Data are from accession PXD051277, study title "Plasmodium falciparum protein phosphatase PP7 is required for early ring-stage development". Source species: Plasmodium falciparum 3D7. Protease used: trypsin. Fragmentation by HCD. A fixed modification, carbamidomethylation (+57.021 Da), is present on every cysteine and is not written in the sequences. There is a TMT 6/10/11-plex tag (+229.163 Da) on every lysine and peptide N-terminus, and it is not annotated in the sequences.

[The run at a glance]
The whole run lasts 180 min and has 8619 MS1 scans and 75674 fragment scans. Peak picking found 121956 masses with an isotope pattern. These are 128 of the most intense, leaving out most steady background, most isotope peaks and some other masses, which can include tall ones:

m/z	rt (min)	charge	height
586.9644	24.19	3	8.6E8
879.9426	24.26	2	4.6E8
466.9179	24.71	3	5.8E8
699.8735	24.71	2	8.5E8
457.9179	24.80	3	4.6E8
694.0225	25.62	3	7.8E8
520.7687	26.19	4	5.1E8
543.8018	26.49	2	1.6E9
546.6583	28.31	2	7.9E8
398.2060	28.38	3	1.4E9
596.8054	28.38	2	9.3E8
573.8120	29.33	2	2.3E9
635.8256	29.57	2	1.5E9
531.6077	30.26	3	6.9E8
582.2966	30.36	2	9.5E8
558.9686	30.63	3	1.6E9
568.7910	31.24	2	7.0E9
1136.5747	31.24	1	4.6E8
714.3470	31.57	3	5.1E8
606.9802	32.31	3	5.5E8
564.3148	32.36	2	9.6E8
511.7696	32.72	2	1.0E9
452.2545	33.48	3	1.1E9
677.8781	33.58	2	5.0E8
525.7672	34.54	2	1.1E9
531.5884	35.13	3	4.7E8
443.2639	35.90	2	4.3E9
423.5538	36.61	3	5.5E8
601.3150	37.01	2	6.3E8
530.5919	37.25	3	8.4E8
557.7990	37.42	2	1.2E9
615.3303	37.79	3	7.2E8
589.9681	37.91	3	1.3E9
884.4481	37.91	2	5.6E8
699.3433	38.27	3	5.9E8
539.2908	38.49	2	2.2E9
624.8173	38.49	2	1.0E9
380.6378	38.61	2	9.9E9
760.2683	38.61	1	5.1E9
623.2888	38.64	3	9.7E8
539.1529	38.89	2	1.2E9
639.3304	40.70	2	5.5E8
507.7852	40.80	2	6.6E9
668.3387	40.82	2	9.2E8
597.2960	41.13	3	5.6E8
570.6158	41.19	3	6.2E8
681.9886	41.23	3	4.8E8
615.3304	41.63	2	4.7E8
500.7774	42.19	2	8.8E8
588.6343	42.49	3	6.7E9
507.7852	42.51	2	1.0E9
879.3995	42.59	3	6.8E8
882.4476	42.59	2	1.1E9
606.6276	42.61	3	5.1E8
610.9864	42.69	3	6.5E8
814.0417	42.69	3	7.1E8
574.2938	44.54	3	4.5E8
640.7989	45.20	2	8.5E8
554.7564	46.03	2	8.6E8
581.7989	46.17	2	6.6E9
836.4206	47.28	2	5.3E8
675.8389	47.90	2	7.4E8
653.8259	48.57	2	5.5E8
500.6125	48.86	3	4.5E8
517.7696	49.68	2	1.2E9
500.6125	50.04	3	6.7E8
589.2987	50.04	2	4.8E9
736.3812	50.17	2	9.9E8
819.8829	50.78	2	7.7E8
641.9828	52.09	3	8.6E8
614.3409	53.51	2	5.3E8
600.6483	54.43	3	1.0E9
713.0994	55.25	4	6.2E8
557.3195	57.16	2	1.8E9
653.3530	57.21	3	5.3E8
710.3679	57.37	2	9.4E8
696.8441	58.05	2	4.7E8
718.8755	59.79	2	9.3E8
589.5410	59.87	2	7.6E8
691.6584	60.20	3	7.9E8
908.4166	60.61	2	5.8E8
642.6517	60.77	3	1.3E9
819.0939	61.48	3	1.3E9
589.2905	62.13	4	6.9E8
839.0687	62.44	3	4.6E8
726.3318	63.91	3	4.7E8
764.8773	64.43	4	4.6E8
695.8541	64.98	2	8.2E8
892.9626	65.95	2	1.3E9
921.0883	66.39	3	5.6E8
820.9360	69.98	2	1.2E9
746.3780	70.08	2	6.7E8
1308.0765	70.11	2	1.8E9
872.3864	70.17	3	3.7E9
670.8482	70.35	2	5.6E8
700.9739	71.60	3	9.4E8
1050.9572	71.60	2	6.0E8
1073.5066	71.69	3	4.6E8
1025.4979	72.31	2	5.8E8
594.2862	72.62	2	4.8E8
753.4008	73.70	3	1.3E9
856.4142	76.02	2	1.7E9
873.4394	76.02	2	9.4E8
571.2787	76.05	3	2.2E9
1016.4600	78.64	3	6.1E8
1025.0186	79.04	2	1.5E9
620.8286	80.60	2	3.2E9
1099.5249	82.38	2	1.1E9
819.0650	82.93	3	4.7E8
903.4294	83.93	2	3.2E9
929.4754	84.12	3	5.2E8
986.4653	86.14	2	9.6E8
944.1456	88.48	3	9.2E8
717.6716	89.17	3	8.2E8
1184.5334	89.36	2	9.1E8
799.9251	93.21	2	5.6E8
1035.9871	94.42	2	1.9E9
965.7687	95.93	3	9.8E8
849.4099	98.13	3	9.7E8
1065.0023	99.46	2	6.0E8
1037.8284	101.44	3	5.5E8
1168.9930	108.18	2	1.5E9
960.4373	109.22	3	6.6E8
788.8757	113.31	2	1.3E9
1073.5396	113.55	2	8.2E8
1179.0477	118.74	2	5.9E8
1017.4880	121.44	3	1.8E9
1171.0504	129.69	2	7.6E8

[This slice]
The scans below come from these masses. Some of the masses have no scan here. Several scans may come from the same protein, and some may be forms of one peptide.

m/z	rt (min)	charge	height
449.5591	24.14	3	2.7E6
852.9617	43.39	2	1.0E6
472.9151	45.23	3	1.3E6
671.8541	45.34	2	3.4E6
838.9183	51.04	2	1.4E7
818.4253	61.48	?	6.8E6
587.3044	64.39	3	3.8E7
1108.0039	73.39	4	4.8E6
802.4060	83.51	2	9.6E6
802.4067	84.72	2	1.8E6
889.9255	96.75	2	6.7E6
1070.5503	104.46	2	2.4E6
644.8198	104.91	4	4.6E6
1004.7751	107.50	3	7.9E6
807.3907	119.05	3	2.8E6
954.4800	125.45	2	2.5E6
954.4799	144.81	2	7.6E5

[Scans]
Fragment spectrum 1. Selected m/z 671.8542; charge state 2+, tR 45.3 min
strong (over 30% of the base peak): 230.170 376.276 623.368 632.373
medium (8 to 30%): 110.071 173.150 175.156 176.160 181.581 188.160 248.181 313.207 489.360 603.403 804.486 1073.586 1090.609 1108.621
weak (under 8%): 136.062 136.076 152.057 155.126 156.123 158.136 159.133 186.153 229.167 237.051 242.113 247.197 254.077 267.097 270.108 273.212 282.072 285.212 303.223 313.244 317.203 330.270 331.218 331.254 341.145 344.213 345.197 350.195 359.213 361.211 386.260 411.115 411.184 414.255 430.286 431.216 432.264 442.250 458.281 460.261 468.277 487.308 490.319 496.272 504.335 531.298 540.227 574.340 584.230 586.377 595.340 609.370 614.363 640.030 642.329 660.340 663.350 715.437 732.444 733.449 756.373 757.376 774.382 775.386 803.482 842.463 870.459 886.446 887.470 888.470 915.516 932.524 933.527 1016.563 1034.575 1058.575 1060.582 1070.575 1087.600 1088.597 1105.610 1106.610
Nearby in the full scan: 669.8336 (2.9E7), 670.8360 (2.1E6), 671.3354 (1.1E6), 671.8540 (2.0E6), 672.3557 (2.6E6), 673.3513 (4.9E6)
Peptide candidates:
  T(+79.97)EAENIK	90%
Marked peaks:
ion	m/z
y1	376.276
y2	489.360
y3	603.403
y4	732.444
y5	803.482
y6	932.524
b1	411.184
b2	540.227
y3-NH3	586.377
b2-H3PO4	442.250
b4-H3PO4	642.329
b5-H3PO4	756.373
cleaved tag	230.170

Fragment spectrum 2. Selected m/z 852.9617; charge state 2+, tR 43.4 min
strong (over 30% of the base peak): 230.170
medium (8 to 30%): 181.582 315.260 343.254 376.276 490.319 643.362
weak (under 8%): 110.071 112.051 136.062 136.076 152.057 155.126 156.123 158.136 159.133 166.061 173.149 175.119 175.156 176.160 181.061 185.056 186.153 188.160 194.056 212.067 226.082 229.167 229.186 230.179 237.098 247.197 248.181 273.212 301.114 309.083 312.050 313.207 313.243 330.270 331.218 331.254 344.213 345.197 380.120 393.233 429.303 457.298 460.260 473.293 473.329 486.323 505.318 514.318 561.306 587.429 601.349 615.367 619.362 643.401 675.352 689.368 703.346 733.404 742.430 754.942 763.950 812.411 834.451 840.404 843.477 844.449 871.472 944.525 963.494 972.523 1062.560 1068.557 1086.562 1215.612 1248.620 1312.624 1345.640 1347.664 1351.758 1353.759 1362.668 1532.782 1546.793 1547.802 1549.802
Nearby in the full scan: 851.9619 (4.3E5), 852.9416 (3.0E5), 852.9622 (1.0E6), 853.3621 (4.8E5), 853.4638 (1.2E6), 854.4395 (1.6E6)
Peptide candidates:
  INGEVETNENK	99%
Marked peaks:
ion	m/z
y1	376.276
y2	490.319
y3	619.362
y4	733.404
y5	834.451
y6	963.494
y7	1062.560
y9	1248.620
y10	1362.668
b1	343.254
b2	457.298
b3	514.318
b4	643.362
b5	742.430
b6	871.472
b7	972.523
b8	1086.562
b9	1215.612
y2-NH3	473.293
y3-H2O	601.349
y10-NH3	1345.640
b8-H2O	1068.557
b10-NH3	1312.624
a1	315.260
a2	429.303
a3	486.323
a4	615.367
a6	843.477
a7	944.525
precursor-NH3++	844.449
internal NGE	301.114
cleaved tag	230.170

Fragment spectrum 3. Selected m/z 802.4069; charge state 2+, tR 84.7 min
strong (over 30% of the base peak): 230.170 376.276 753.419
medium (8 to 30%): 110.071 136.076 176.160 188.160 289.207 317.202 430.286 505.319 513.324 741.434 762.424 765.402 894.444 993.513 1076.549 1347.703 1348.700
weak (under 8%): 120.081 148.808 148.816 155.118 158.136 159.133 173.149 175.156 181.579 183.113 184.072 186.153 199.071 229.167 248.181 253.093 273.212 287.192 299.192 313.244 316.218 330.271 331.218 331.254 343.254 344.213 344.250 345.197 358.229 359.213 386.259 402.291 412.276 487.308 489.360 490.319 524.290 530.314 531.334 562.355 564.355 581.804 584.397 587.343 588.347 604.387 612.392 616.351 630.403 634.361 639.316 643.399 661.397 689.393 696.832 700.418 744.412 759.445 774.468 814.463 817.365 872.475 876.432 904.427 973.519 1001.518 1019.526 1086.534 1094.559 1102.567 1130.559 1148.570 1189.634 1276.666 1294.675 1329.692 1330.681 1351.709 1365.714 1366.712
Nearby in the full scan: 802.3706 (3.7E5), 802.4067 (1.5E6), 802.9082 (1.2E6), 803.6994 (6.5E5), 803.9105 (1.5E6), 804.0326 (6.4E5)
Peptide candidates:
  SIT(+79.97)VEMEEK	99%
Marked peaks:
ion	m/z
y1	376.276
y2	505.319
y3	634.361
y4	765.402
y5	894.444
y6	993.513
b1	317.202
b2	430.286
y2-H2O	487.308
y3-H2O	616.351
y5-H2O	876.432
y7-H3PO4	1076.549
y8-H3PO4	1189.634
b2-H2O	412.276
b3-H3PO4	513.324
b4-H3PO4	612.392
b5-H3PO4	741.434
b6-H3PO4	872.475
b7-H3PO4	1001.518
b8-H3PO4	1130.559
a1	289.207
a2	402.291
precursor-H3PO4++	753.419
cleaved tag	230.170

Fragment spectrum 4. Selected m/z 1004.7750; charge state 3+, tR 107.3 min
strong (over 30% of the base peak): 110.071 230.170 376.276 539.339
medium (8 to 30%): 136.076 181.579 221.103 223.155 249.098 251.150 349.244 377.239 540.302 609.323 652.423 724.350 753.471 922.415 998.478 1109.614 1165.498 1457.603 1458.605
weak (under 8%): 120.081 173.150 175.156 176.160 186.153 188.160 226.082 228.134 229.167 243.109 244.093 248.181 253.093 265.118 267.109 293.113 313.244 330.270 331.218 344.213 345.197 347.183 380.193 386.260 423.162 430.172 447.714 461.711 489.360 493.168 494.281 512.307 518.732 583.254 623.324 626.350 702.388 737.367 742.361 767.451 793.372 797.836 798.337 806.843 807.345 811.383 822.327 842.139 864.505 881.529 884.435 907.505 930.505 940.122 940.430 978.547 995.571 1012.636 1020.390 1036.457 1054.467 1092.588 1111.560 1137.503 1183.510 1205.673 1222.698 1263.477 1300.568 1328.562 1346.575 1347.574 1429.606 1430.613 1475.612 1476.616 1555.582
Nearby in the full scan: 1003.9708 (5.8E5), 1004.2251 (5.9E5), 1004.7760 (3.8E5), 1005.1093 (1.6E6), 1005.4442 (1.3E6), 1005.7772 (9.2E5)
Peptide candidates:
  FYS(+79.97)DSENEY(+79.97)EHLNNQTIYK	80%
  FYSDS(+79.97)ENEY(+79.97)EHLNNQTIYK	15%
Marked peaks (best match):
ion	m/z
y1	376.276
y2	539.339
y3	652.423
y4	753.471
y5	881.529
y6	995.571
y7	1109.614
y8	1222.698
b1	377.239
b2	540.302
b4	822.327
y5-NH3	864.505
y6-NH3	978.547
y7-NH3	1092.588
y8-NH3	1205.673
b3-H3PO4	609.323
b4-H3PO4	724.350
b5-H3PO4	811.383
b6-H3PO4	940.430
b6-H2O	1020.390
b7-H3PO4	1054.467
b8-H3PO4	1183.510
b8-H2O	1263.477
b10-H3PO4	1555.582
a1	349.244
a2	512.307
internal HL-CO	223.155
internal EN-H2O	226.082
internal LN	228.134
internal NQ	243.109
internal EN	244.093
internal EH-H2O	249.098
internal HL	251.150
internal EH	267.109
internal EHL	380.193
imm. H	110.071
imm. F	120.081
imm. Y	136.076
cleaved tag	230.170

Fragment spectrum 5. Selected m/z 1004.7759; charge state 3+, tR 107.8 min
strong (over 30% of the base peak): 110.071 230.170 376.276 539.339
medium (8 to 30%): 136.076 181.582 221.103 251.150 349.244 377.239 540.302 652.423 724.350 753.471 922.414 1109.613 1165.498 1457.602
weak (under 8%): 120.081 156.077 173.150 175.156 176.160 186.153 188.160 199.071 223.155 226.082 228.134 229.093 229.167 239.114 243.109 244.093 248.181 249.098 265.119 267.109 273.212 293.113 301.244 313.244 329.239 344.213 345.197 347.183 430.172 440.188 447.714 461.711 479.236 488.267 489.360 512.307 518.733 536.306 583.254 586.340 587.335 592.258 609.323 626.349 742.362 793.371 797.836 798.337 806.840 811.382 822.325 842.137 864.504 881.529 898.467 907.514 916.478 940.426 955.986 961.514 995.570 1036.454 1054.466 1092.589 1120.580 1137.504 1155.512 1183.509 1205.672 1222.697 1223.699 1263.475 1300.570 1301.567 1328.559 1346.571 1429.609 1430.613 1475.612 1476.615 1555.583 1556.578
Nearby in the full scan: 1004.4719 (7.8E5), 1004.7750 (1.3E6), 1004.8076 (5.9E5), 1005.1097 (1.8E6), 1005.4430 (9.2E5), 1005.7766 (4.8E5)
Peptide candidates:
  FYS(+79.97)DSENEY(+79.97)EHLNNQTIYK	80%
  FYSDS(+79.97)ENEY(+79.97)EHLNNQTIYK	20%
Marked peaks (best match):
ion	m/z
y1	376.276
y2	539.339
y3	652.423
y4	753.471
y5	881.529
y6	995.570
y7	1109.613
y8	1222.697
b1	377.239
b2	540.302
b4	822.325
y5-NH3	864.504
y7-NH3	1092.589
y8-NH3	1205.672
b3-H3PO4	609.323
b4-H3PO4	724.350
b5-H3PO4	811.382
b6-H3PO4	940.426
b7-H3PO4	1054.466
b8-H3PO4	1183.509
b8-H2O	1263.475
b10-H3PO4	1555.583
a1	349.244
a2	512.307
internal HL-CO	223.155
internal EN-H2O	226.082
internal LN	228.134
internal NN	229.093
internal EH-CO	239.114
internal NQ	243.109
internal EN	244.093
internal EH-H2O	249.098
internal HL	251.150
internal EH	267.109
internal HLNN	479.236
imm. H	110.071
imm. F	120.081
imm. Y	136.076
cleaved tag	230.170
y8 13C	1223.699
b10-H3PO4 13C	1556.578

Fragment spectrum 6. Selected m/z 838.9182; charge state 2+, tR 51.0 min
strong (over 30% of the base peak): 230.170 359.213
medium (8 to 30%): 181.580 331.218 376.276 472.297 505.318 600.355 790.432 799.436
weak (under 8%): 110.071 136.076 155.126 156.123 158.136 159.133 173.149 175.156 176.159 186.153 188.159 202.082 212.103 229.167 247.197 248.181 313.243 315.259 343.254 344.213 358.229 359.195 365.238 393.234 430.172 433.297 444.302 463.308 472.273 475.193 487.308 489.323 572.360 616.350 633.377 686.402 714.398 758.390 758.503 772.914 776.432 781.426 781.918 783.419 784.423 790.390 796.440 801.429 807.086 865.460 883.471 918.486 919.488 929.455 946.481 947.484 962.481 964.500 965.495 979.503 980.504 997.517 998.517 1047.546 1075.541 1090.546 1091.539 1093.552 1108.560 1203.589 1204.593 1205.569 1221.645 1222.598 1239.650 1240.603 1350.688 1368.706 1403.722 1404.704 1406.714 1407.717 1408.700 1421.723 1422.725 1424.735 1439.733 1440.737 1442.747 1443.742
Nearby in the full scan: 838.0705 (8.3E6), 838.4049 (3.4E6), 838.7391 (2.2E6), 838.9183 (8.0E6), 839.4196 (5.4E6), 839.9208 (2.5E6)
Peptide candidates:
  ELQNS(+79.97)YQEK	99%
Marked peaks:
ion	m/z
y1	376.276
y2	505.318
y3	633.377
y4	796.440
b1	359.213
b2	472.297
b3	600.355
b4	714.398
y2-H2O	487.308
y3-NH3	616.350
y5-H3PO4	865.460
y6-H3PO4	979.503
b5-H3PO4	783.419
b6-H3PO4	946.481
b8-H3PO4	1203.589
a1	331.218
a2	444.302
a3	572.360
a4	686.402
imm. Y	136.076
cleaved tag	230.170

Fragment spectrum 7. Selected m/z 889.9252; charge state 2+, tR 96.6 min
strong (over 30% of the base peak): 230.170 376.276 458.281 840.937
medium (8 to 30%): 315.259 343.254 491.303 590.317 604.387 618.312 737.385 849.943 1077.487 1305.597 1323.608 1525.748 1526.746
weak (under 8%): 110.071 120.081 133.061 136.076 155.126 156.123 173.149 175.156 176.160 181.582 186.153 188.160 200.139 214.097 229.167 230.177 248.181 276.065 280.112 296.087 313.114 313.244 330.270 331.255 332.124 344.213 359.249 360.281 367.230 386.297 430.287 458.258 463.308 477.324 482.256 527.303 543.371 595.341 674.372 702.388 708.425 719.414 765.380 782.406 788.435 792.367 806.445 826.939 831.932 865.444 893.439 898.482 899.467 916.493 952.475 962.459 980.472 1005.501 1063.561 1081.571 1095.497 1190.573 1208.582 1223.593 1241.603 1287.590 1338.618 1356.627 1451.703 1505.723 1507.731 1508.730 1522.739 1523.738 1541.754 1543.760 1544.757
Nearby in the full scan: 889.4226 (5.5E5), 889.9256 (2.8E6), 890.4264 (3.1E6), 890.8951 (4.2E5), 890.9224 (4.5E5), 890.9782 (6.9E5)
Peptide candidates:
  IDCFQS(+79.97)DIDK	99%
Marked peaks:
ion	m/z
y1	376.276
y2	491.303
y3	604.387
y4	719.414
b1	343.254
b2	458.281
b3	618.312
b4	765.380
b5	893.439
y1-NH3	359.249
y4-NH3	702.388
y5-H3PO4	788.435
y6-H3PO4	916.493
y7-H3PO4	1063.561
y8-H3PO4	1223.593
y9-H3PO4	1338.618
b6-H3PO4	962.459
b7-H3PO4	1077.487
b8-H3PO4	1190.573
b9-H3PO4	1305.597
a1	315.259
a2	430.287
a3	590.317
a4	737.385
a5	865.444
precursor-H3PO4++	840.937
internal DC	276.065
imm. F	120.081
cleaved tag	230.170

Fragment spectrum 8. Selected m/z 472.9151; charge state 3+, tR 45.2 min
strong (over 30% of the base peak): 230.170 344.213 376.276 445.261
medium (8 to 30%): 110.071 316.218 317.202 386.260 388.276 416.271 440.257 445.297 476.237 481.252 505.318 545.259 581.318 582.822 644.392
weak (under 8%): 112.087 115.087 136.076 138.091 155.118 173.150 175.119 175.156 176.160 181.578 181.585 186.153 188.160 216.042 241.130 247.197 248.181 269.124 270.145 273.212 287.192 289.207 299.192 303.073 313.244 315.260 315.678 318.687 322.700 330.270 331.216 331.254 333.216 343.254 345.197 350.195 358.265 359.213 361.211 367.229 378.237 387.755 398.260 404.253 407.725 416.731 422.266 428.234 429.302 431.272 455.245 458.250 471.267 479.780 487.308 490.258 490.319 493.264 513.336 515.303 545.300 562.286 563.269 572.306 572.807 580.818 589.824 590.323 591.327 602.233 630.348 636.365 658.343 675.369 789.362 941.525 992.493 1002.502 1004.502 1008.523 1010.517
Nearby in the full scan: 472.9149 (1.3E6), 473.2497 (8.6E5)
Peptide candidates:
  MDS(+79.97)IREK	99%
Marked peaks:
ion	m/z
y1	376.276
y2	505.318
y3++	331.216
y4++	387.755
b1	361.211
b2	476.237
y1-H2O	358.265
y2-H2O	487.308
y3-NH3	644.392
y3-NH3++	322.700
y5-H3PO4++	422.266
y6-H3PO4++	479.780
b3-H3PO4	545.259
b4-H3PO4	658.343
b5-H3PO4++	407.725
a1	333.216
precursor-H3PO4+++	440.257
imm. R-NH3	112.087
cleaved tag	230.170

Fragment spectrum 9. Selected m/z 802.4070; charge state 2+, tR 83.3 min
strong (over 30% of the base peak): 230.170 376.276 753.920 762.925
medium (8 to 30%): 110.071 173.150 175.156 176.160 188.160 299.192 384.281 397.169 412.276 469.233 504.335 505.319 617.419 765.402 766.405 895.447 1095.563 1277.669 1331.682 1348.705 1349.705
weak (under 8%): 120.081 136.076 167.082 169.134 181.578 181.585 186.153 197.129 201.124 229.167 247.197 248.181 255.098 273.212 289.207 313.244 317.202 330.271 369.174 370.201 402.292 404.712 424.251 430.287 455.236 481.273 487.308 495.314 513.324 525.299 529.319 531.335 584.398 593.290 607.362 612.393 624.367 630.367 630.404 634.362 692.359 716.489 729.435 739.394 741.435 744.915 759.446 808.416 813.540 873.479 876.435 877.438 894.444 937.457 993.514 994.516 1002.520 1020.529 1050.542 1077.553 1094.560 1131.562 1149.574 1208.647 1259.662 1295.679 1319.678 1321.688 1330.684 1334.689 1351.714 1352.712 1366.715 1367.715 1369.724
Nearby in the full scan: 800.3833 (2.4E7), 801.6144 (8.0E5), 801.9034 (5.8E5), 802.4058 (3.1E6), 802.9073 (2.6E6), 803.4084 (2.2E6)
Same precursor as scan 3. A modification may sit on another residue here, which would move the fragments between the two sites. Shared peaks include scan 3's y1, y2, y3, y4, y5 and y6.
Peptide candidates:
  S(+79.97)ITVEMEEK	98%
Marked peaks:
ion	m/z
y1	376.276
y2	505.319
y3	634.362
y4	765.402
y5	894.444
y6	993.514
y7	1094.560
b1	397.169
y2-H2O	487.308
y5-H2O	876.435
b2-H3PO4	412.276
b3-H3PO4	513.324
b3-H2O	593.290
b4-H3PO4	612.393
b4-H2O	692.359
b5-H3PO4	741.435
a1	369.174
cleaved tag	230.170

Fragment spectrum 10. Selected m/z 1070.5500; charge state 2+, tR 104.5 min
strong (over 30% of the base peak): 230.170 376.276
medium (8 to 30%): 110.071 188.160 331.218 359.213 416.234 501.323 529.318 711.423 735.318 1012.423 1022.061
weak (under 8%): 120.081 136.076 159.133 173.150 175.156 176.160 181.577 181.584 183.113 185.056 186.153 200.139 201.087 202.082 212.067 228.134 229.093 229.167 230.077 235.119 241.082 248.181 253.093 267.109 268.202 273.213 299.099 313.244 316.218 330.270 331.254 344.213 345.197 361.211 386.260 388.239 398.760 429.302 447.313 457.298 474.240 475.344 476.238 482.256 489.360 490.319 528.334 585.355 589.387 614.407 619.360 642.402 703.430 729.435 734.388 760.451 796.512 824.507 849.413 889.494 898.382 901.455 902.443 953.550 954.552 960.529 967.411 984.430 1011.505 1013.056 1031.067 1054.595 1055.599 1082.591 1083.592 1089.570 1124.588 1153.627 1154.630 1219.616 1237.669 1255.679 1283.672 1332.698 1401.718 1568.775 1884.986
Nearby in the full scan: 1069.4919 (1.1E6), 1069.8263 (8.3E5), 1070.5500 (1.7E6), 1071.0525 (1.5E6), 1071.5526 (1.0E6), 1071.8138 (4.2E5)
Peptide candidates:
  EGLIS(+79.97)IEEAEGNNVK	99%
Marked peaks:
ion	m/z
y1	376.276
y2	475.344
y3	589.387
y4	703.430
y5	760.451
y6	889.494
y7	960.529
y8	1089.570
b1	359.213
b2	416.234
b3	529.318
b4	642.402
b5-H3PO4	711.423
b6-H3PO4	824.507
b7-H3PO4	953.550
b8-H3PO4	1082.591
b9-H3PO4	1153.627
a1	331.218
a2	388.239
a3	501.323
a4	614.407
cleaved tag	230.170
b7-H3PO4 13C	954.552
b8-H3PO4 13C	1083.592
b9-H3PO4 13C	1154.630

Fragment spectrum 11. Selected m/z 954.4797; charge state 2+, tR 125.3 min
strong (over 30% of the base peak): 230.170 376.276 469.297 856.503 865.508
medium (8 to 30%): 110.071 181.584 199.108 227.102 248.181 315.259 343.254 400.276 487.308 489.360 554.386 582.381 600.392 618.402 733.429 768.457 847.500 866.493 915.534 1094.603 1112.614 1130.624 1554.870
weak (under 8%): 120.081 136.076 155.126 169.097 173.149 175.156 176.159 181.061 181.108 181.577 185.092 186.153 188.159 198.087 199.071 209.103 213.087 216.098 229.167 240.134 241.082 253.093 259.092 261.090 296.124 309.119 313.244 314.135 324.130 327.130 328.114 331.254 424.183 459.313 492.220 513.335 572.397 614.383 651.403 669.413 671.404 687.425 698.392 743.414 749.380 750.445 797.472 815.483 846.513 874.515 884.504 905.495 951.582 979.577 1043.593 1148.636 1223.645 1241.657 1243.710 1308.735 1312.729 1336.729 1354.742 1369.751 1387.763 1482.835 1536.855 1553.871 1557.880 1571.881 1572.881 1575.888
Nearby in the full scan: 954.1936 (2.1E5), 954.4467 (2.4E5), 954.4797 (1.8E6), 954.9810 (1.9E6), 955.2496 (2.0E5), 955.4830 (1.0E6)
Peptide candidates:
  LGS(+79.97)ISQS(+79.97)IDEIK	98%
Marked peaks:
ion	m/z
y1	376.276
y2	489.360
y3	618.402
y4	733.429
y5	846.513
b1	343.254
b2	400.276
y3-H2O	600.392
y6-H3PO4	915.534
y7-H3PO4	1043.593
y8-H3PO4	1130.624
y9-H3PO4	1243.710
b3-H3PO4	469.297
b4-H3PO4	582.381
b5-H3PO4	669.413
b5-H2O	749.380
b6-H3PO4	797.472
a1	315.259
precursor-H3PO4++	905.495
cleaved tag	230.170

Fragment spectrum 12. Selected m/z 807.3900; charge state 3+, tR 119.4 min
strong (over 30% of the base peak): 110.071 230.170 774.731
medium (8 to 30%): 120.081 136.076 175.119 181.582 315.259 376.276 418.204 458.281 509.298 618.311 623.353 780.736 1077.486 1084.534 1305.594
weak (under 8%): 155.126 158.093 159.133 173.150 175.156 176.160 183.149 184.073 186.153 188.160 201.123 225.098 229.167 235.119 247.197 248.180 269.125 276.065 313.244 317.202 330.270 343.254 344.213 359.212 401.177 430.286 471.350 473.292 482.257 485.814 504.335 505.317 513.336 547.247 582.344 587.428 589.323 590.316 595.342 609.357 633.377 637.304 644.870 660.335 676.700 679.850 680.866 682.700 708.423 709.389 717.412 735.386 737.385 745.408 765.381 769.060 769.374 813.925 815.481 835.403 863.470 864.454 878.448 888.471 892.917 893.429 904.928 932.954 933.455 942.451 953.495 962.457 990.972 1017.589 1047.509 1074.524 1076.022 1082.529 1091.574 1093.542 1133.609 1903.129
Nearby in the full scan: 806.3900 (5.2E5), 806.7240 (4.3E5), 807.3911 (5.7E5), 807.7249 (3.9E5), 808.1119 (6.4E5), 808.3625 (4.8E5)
Relative to scan 7, this peptide measures about 641.31 Da heavier. Recurring here: that scan's b1, b2, b3 and b4. Shifted by that mass: scan 7's y1 to 1017.589 (y6 here).
Peptide candidates:
  IDCFQS(+79.97)DIDKLENER	99%
Marked peaks:
ion	m/z
y1	175.119
y3	418.204
y4	547.247
y5	660.335
y6	1017.589
y6++	509.298
y8++	623.353
y9++	680.866
b1	343.254
b2	458.281
b3	618.311
b4	765.381
y1-NH3	158.093
y3-NH3	401.177
y12-H2O++	892.917
y13-H3PO4++	932.954
b6-H3PO4	962.457
b7-H3PO4	1077.486
b9-H3PO4	1305.594
b11-H3PO4++	888.471
a1	315.259
a2	430.286
a3	590.316
a4	737.385
precursor-H3PO4+++	774.731
imm. F	120.081
cleaved tag	230.170
y13-H3PO4++ 13C	933.455

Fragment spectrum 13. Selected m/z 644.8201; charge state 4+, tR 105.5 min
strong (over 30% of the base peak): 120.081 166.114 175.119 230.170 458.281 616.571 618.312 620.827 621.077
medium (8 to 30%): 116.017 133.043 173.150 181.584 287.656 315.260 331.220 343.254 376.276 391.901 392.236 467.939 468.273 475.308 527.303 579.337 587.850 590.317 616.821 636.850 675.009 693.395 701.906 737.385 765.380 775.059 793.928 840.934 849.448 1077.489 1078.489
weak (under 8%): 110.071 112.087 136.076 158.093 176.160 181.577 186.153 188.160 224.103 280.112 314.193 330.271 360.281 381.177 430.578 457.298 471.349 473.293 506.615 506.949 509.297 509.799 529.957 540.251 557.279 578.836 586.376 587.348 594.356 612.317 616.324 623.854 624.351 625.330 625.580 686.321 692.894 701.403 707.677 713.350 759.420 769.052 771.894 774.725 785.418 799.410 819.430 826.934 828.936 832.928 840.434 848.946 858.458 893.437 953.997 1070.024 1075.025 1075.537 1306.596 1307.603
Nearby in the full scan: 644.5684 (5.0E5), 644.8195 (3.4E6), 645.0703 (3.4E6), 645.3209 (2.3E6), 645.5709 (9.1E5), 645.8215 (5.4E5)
Against scan 12, this peptide measures about 156.10 Da heavier. Recurring here: scan 12's b1, b2, b3, b4 and y1. Shifted by that mass, divided by the ion's charge: that scan's y6++ to 587.348 (y7++ here), y8++ to 701.403 (y9++ here).
Peptide candidates:
  IDCFQS(+79.97)DIDKLENERR	99%
Marked peaks:
ion	m/z
y1	175.119
y2	331.220
y2++	166.114
y4++	287.656
y7++	587.348
y7+++	391.901
y9++	701.403
y9+++	467.939
b1	343.254
b2	458.281
b3	618.312
b4	765.380
b5	893.437
y1-NH3	158.093
y2-NH3	314.193
y4-NH3	557.279
y5-NH3	686.321
y6-NH3	799.410
y7-NH3++	578.836
y9-NH3++	692.894
b7-H3PO4	1077.489
a1	315.260
a3	590.317
a4	737.385
internal IDK	586.376
imm. R-NH3	112.087
imm. F	120.081
imm. C(cam)	133.043
cleaved tag	230.170
y7+++ 13C	392.236
y7-NH3++ 13C	579.337
y9-NH3++ 13C	693.395

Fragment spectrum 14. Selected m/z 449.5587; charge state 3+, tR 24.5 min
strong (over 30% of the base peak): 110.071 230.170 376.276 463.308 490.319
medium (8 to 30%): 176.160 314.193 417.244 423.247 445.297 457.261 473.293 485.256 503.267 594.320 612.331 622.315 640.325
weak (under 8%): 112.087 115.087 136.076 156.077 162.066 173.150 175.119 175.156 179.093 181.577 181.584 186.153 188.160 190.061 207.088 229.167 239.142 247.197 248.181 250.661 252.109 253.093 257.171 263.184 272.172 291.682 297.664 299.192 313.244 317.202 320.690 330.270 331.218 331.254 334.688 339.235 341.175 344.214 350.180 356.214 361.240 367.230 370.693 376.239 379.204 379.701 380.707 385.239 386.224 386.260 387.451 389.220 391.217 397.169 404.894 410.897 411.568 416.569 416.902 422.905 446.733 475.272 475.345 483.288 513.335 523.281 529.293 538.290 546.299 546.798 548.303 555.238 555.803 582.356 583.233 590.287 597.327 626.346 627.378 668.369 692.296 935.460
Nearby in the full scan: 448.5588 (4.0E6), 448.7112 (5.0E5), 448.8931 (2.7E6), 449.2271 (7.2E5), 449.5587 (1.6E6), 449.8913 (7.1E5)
Peptide candidates:
  S(+79.97)GEHHNK	99%
Marked peaks:
ion	m/z
y1	376.276
y2	490.319
y3	627.378
y3++	314.193
b1	397.169
b3	583.233
y2-NH3	473.293
b2-H3PO4	356.214
b3-H3PO4	485.256
b4-H3PO4	622.315
a3	555.238
precursor-H3PO4+++	416.902
imm. H	110.071
cleaved tag	230.170

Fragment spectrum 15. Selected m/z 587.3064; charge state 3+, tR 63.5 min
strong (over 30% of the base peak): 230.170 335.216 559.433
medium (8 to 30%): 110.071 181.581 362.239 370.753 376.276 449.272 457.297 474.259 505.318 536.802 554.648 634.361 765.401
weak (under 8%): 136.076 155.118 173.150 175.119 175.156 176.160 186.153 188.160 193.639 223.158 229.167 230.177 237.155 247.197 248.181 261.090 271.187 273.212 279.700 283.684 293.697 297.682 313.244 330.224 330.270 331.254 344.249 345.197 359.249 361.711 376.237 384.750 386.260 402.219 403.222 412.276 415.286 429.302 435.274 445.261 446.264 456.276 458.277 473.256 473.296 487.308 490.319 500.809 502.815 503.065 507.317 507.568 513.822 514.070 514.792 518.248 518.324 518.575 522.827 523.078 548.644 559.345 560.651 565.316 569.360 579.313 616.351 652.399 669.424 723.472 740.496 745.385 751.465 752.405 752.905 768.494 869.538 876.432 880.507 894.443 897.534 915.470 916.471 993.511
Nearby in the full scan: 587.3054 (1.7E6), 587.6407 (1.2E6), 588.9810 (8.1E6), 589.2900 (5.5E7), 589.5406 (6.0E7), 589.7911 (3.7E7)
Compared with scan 9, this peptide measures about 156.10 Da heavier. The peaks in common include that scan's y1, y2, y3, y4, y5 and y6.
Peptide candidates:
  RSIT(+79.97)VEMEEK	99%
Marked peaks:
ion	m/z
y1	376.276
y2	505.318
y3	634.361
y4	765.401
y5	894.443
y6	993.511
b1++	193.639
b2++	237.155
b3++	293.697
y1-NH3	359.249
y2-H2O	487.308
y3-H2O	616.351
y5-H2O	876.432
b2-NH3	456.276
b3-NH3	569.360
b4-H3PO4	669.424
b4-H3PO4++	335.216
b5-H3PO4	768.494
b5-H3PO4++	384.750
b6-H3PO4	897.534
b6-H3PO4++	449.272
b7-H3PO4++	514.792
b8-H3PO4++	579.313
precursor-H3PO4+++	554.648
cleaved tag	230.170

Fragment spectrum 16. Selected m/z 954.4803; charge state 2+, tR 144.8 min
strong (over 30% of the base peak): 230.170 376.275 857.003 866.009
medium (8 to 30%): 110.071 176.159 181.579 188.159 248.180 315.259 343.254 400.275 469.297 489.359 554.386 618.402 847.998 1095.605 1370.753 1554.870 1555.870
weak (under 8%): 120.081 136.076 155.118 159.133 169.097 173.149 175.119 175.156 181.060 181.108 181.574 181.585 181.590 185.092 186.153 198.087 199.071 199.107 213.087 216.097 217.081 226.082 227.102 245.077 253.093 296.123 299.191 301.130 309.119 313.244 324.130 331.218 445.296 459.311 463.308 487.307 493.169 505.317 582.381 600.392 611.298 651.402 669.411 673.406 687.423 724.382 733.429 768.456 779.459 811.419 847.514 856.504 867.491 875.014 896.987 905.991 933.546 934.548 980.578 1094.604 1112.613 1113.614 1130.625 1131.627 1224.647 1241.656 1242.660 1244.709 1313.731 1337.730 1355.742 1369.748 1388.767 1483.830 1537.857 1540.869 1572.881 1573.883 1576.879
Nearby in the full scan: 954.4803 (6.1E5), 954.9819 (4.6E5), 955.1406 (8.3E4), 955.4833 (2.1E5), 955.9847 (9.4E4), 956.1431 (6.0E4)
Peptide candidates:
  LGS(+79.97)IS(+79.97)QSIDEIK	45%
  LGS(+79.97)ISQS(+79.97)IDEIK	45%
  LGSIS(+79.97)QS(+79.97)IDEIK	5%
Marked peaks (best match):
ion	m/z
y1	376.275
y2	489.359
y3	618.402
y4	733.429
y6	933.546
b1	343.254
b2	400.275
y3-H2O	600.392
y8-H3PO4	1130.625
b3-H3PO4	469.297
b4-H3PO4	582.381
a1	315.259
cleaved tag	230.170

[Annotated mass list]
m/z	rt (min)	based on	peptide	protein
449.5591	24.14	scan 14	S(+79.97)GEHHNK	Nuclear segregation protein (C6KT13)
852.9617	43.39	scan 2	INGEVETNENK	Nuclear segregation protein (C6KT13)
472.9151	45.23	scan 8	MDS(+79.97)IREK	Nuclear segregation protein (C6KT13)
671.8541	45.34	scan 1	T(+79.97)EAENIK	Nuclear segregation protein (C6KT13)
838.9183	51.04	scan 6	ELQNS(+79.97)YQEK	Nuclear segregation protein (C6KT13)
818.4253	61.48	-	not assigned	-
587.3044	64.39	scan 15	RSIT(+79.97)VEMEEK	Nuclear segregation protein (C6KT13)
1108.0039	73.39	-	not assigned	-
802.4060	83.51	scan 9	S(+79.97)ITVEMEEK	Nuclear segregation protein (C6KT13)
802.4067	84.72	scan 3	SIT(+79.97)VEMEEK	Nuclear segregation protein (C6KT13)
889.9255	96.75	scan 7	IDCFQS(+79.97)DIDK	Nuclear segregation protein (C6KT13)
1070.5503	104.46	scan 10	EGLIS(+79.97)IEEAEGNNVK	ATP-dependent RNA helicase (Q8IL21)
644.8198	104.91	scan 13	IDCFQS(+79.97)DIDKLENERR	Nuclear segregation protein (C6KT13)
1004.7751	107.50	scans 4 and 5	FYS(+79.97)DSENEY(+79.97)EHLNNQTIYK (site uncertain)	ATP-dependent RNA helicase (Q8IL21)
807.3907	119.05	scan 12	IDCFQS(+79.97)DIDKLENER	Nuclear segregation protein (C6KT13)
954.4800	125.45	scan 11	LGS(+79.97)ISQS(+79.97)IDEIK	Nuclear segregation protein (C6KT13)
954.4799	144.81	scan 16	LGS(+79.97)IS(+79.97)QSIDEIK (site uncertain)	Nuclear segregation protein (C6KT13)

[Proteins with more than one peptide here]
- Scans 1, 2, 3, 6, 7, 8, 9, 11, 12, 13, 14, 15 and 16: 11 peptides of Nuclear segregation protein (PF3D7_0617200, C6KT13). These scans cover residues 2-8, 21-32, 63-78, 176-182, 199-207, 233-242, 325-335 and 431-437 of its 446 residues.
- Scans 4, 5 and 10: 2 peptides of ATP-dependent RNA helicase (PF3D7_1445200, Q8IL21). These scans cover residues 25-39 and 762-780 of its 796 residues.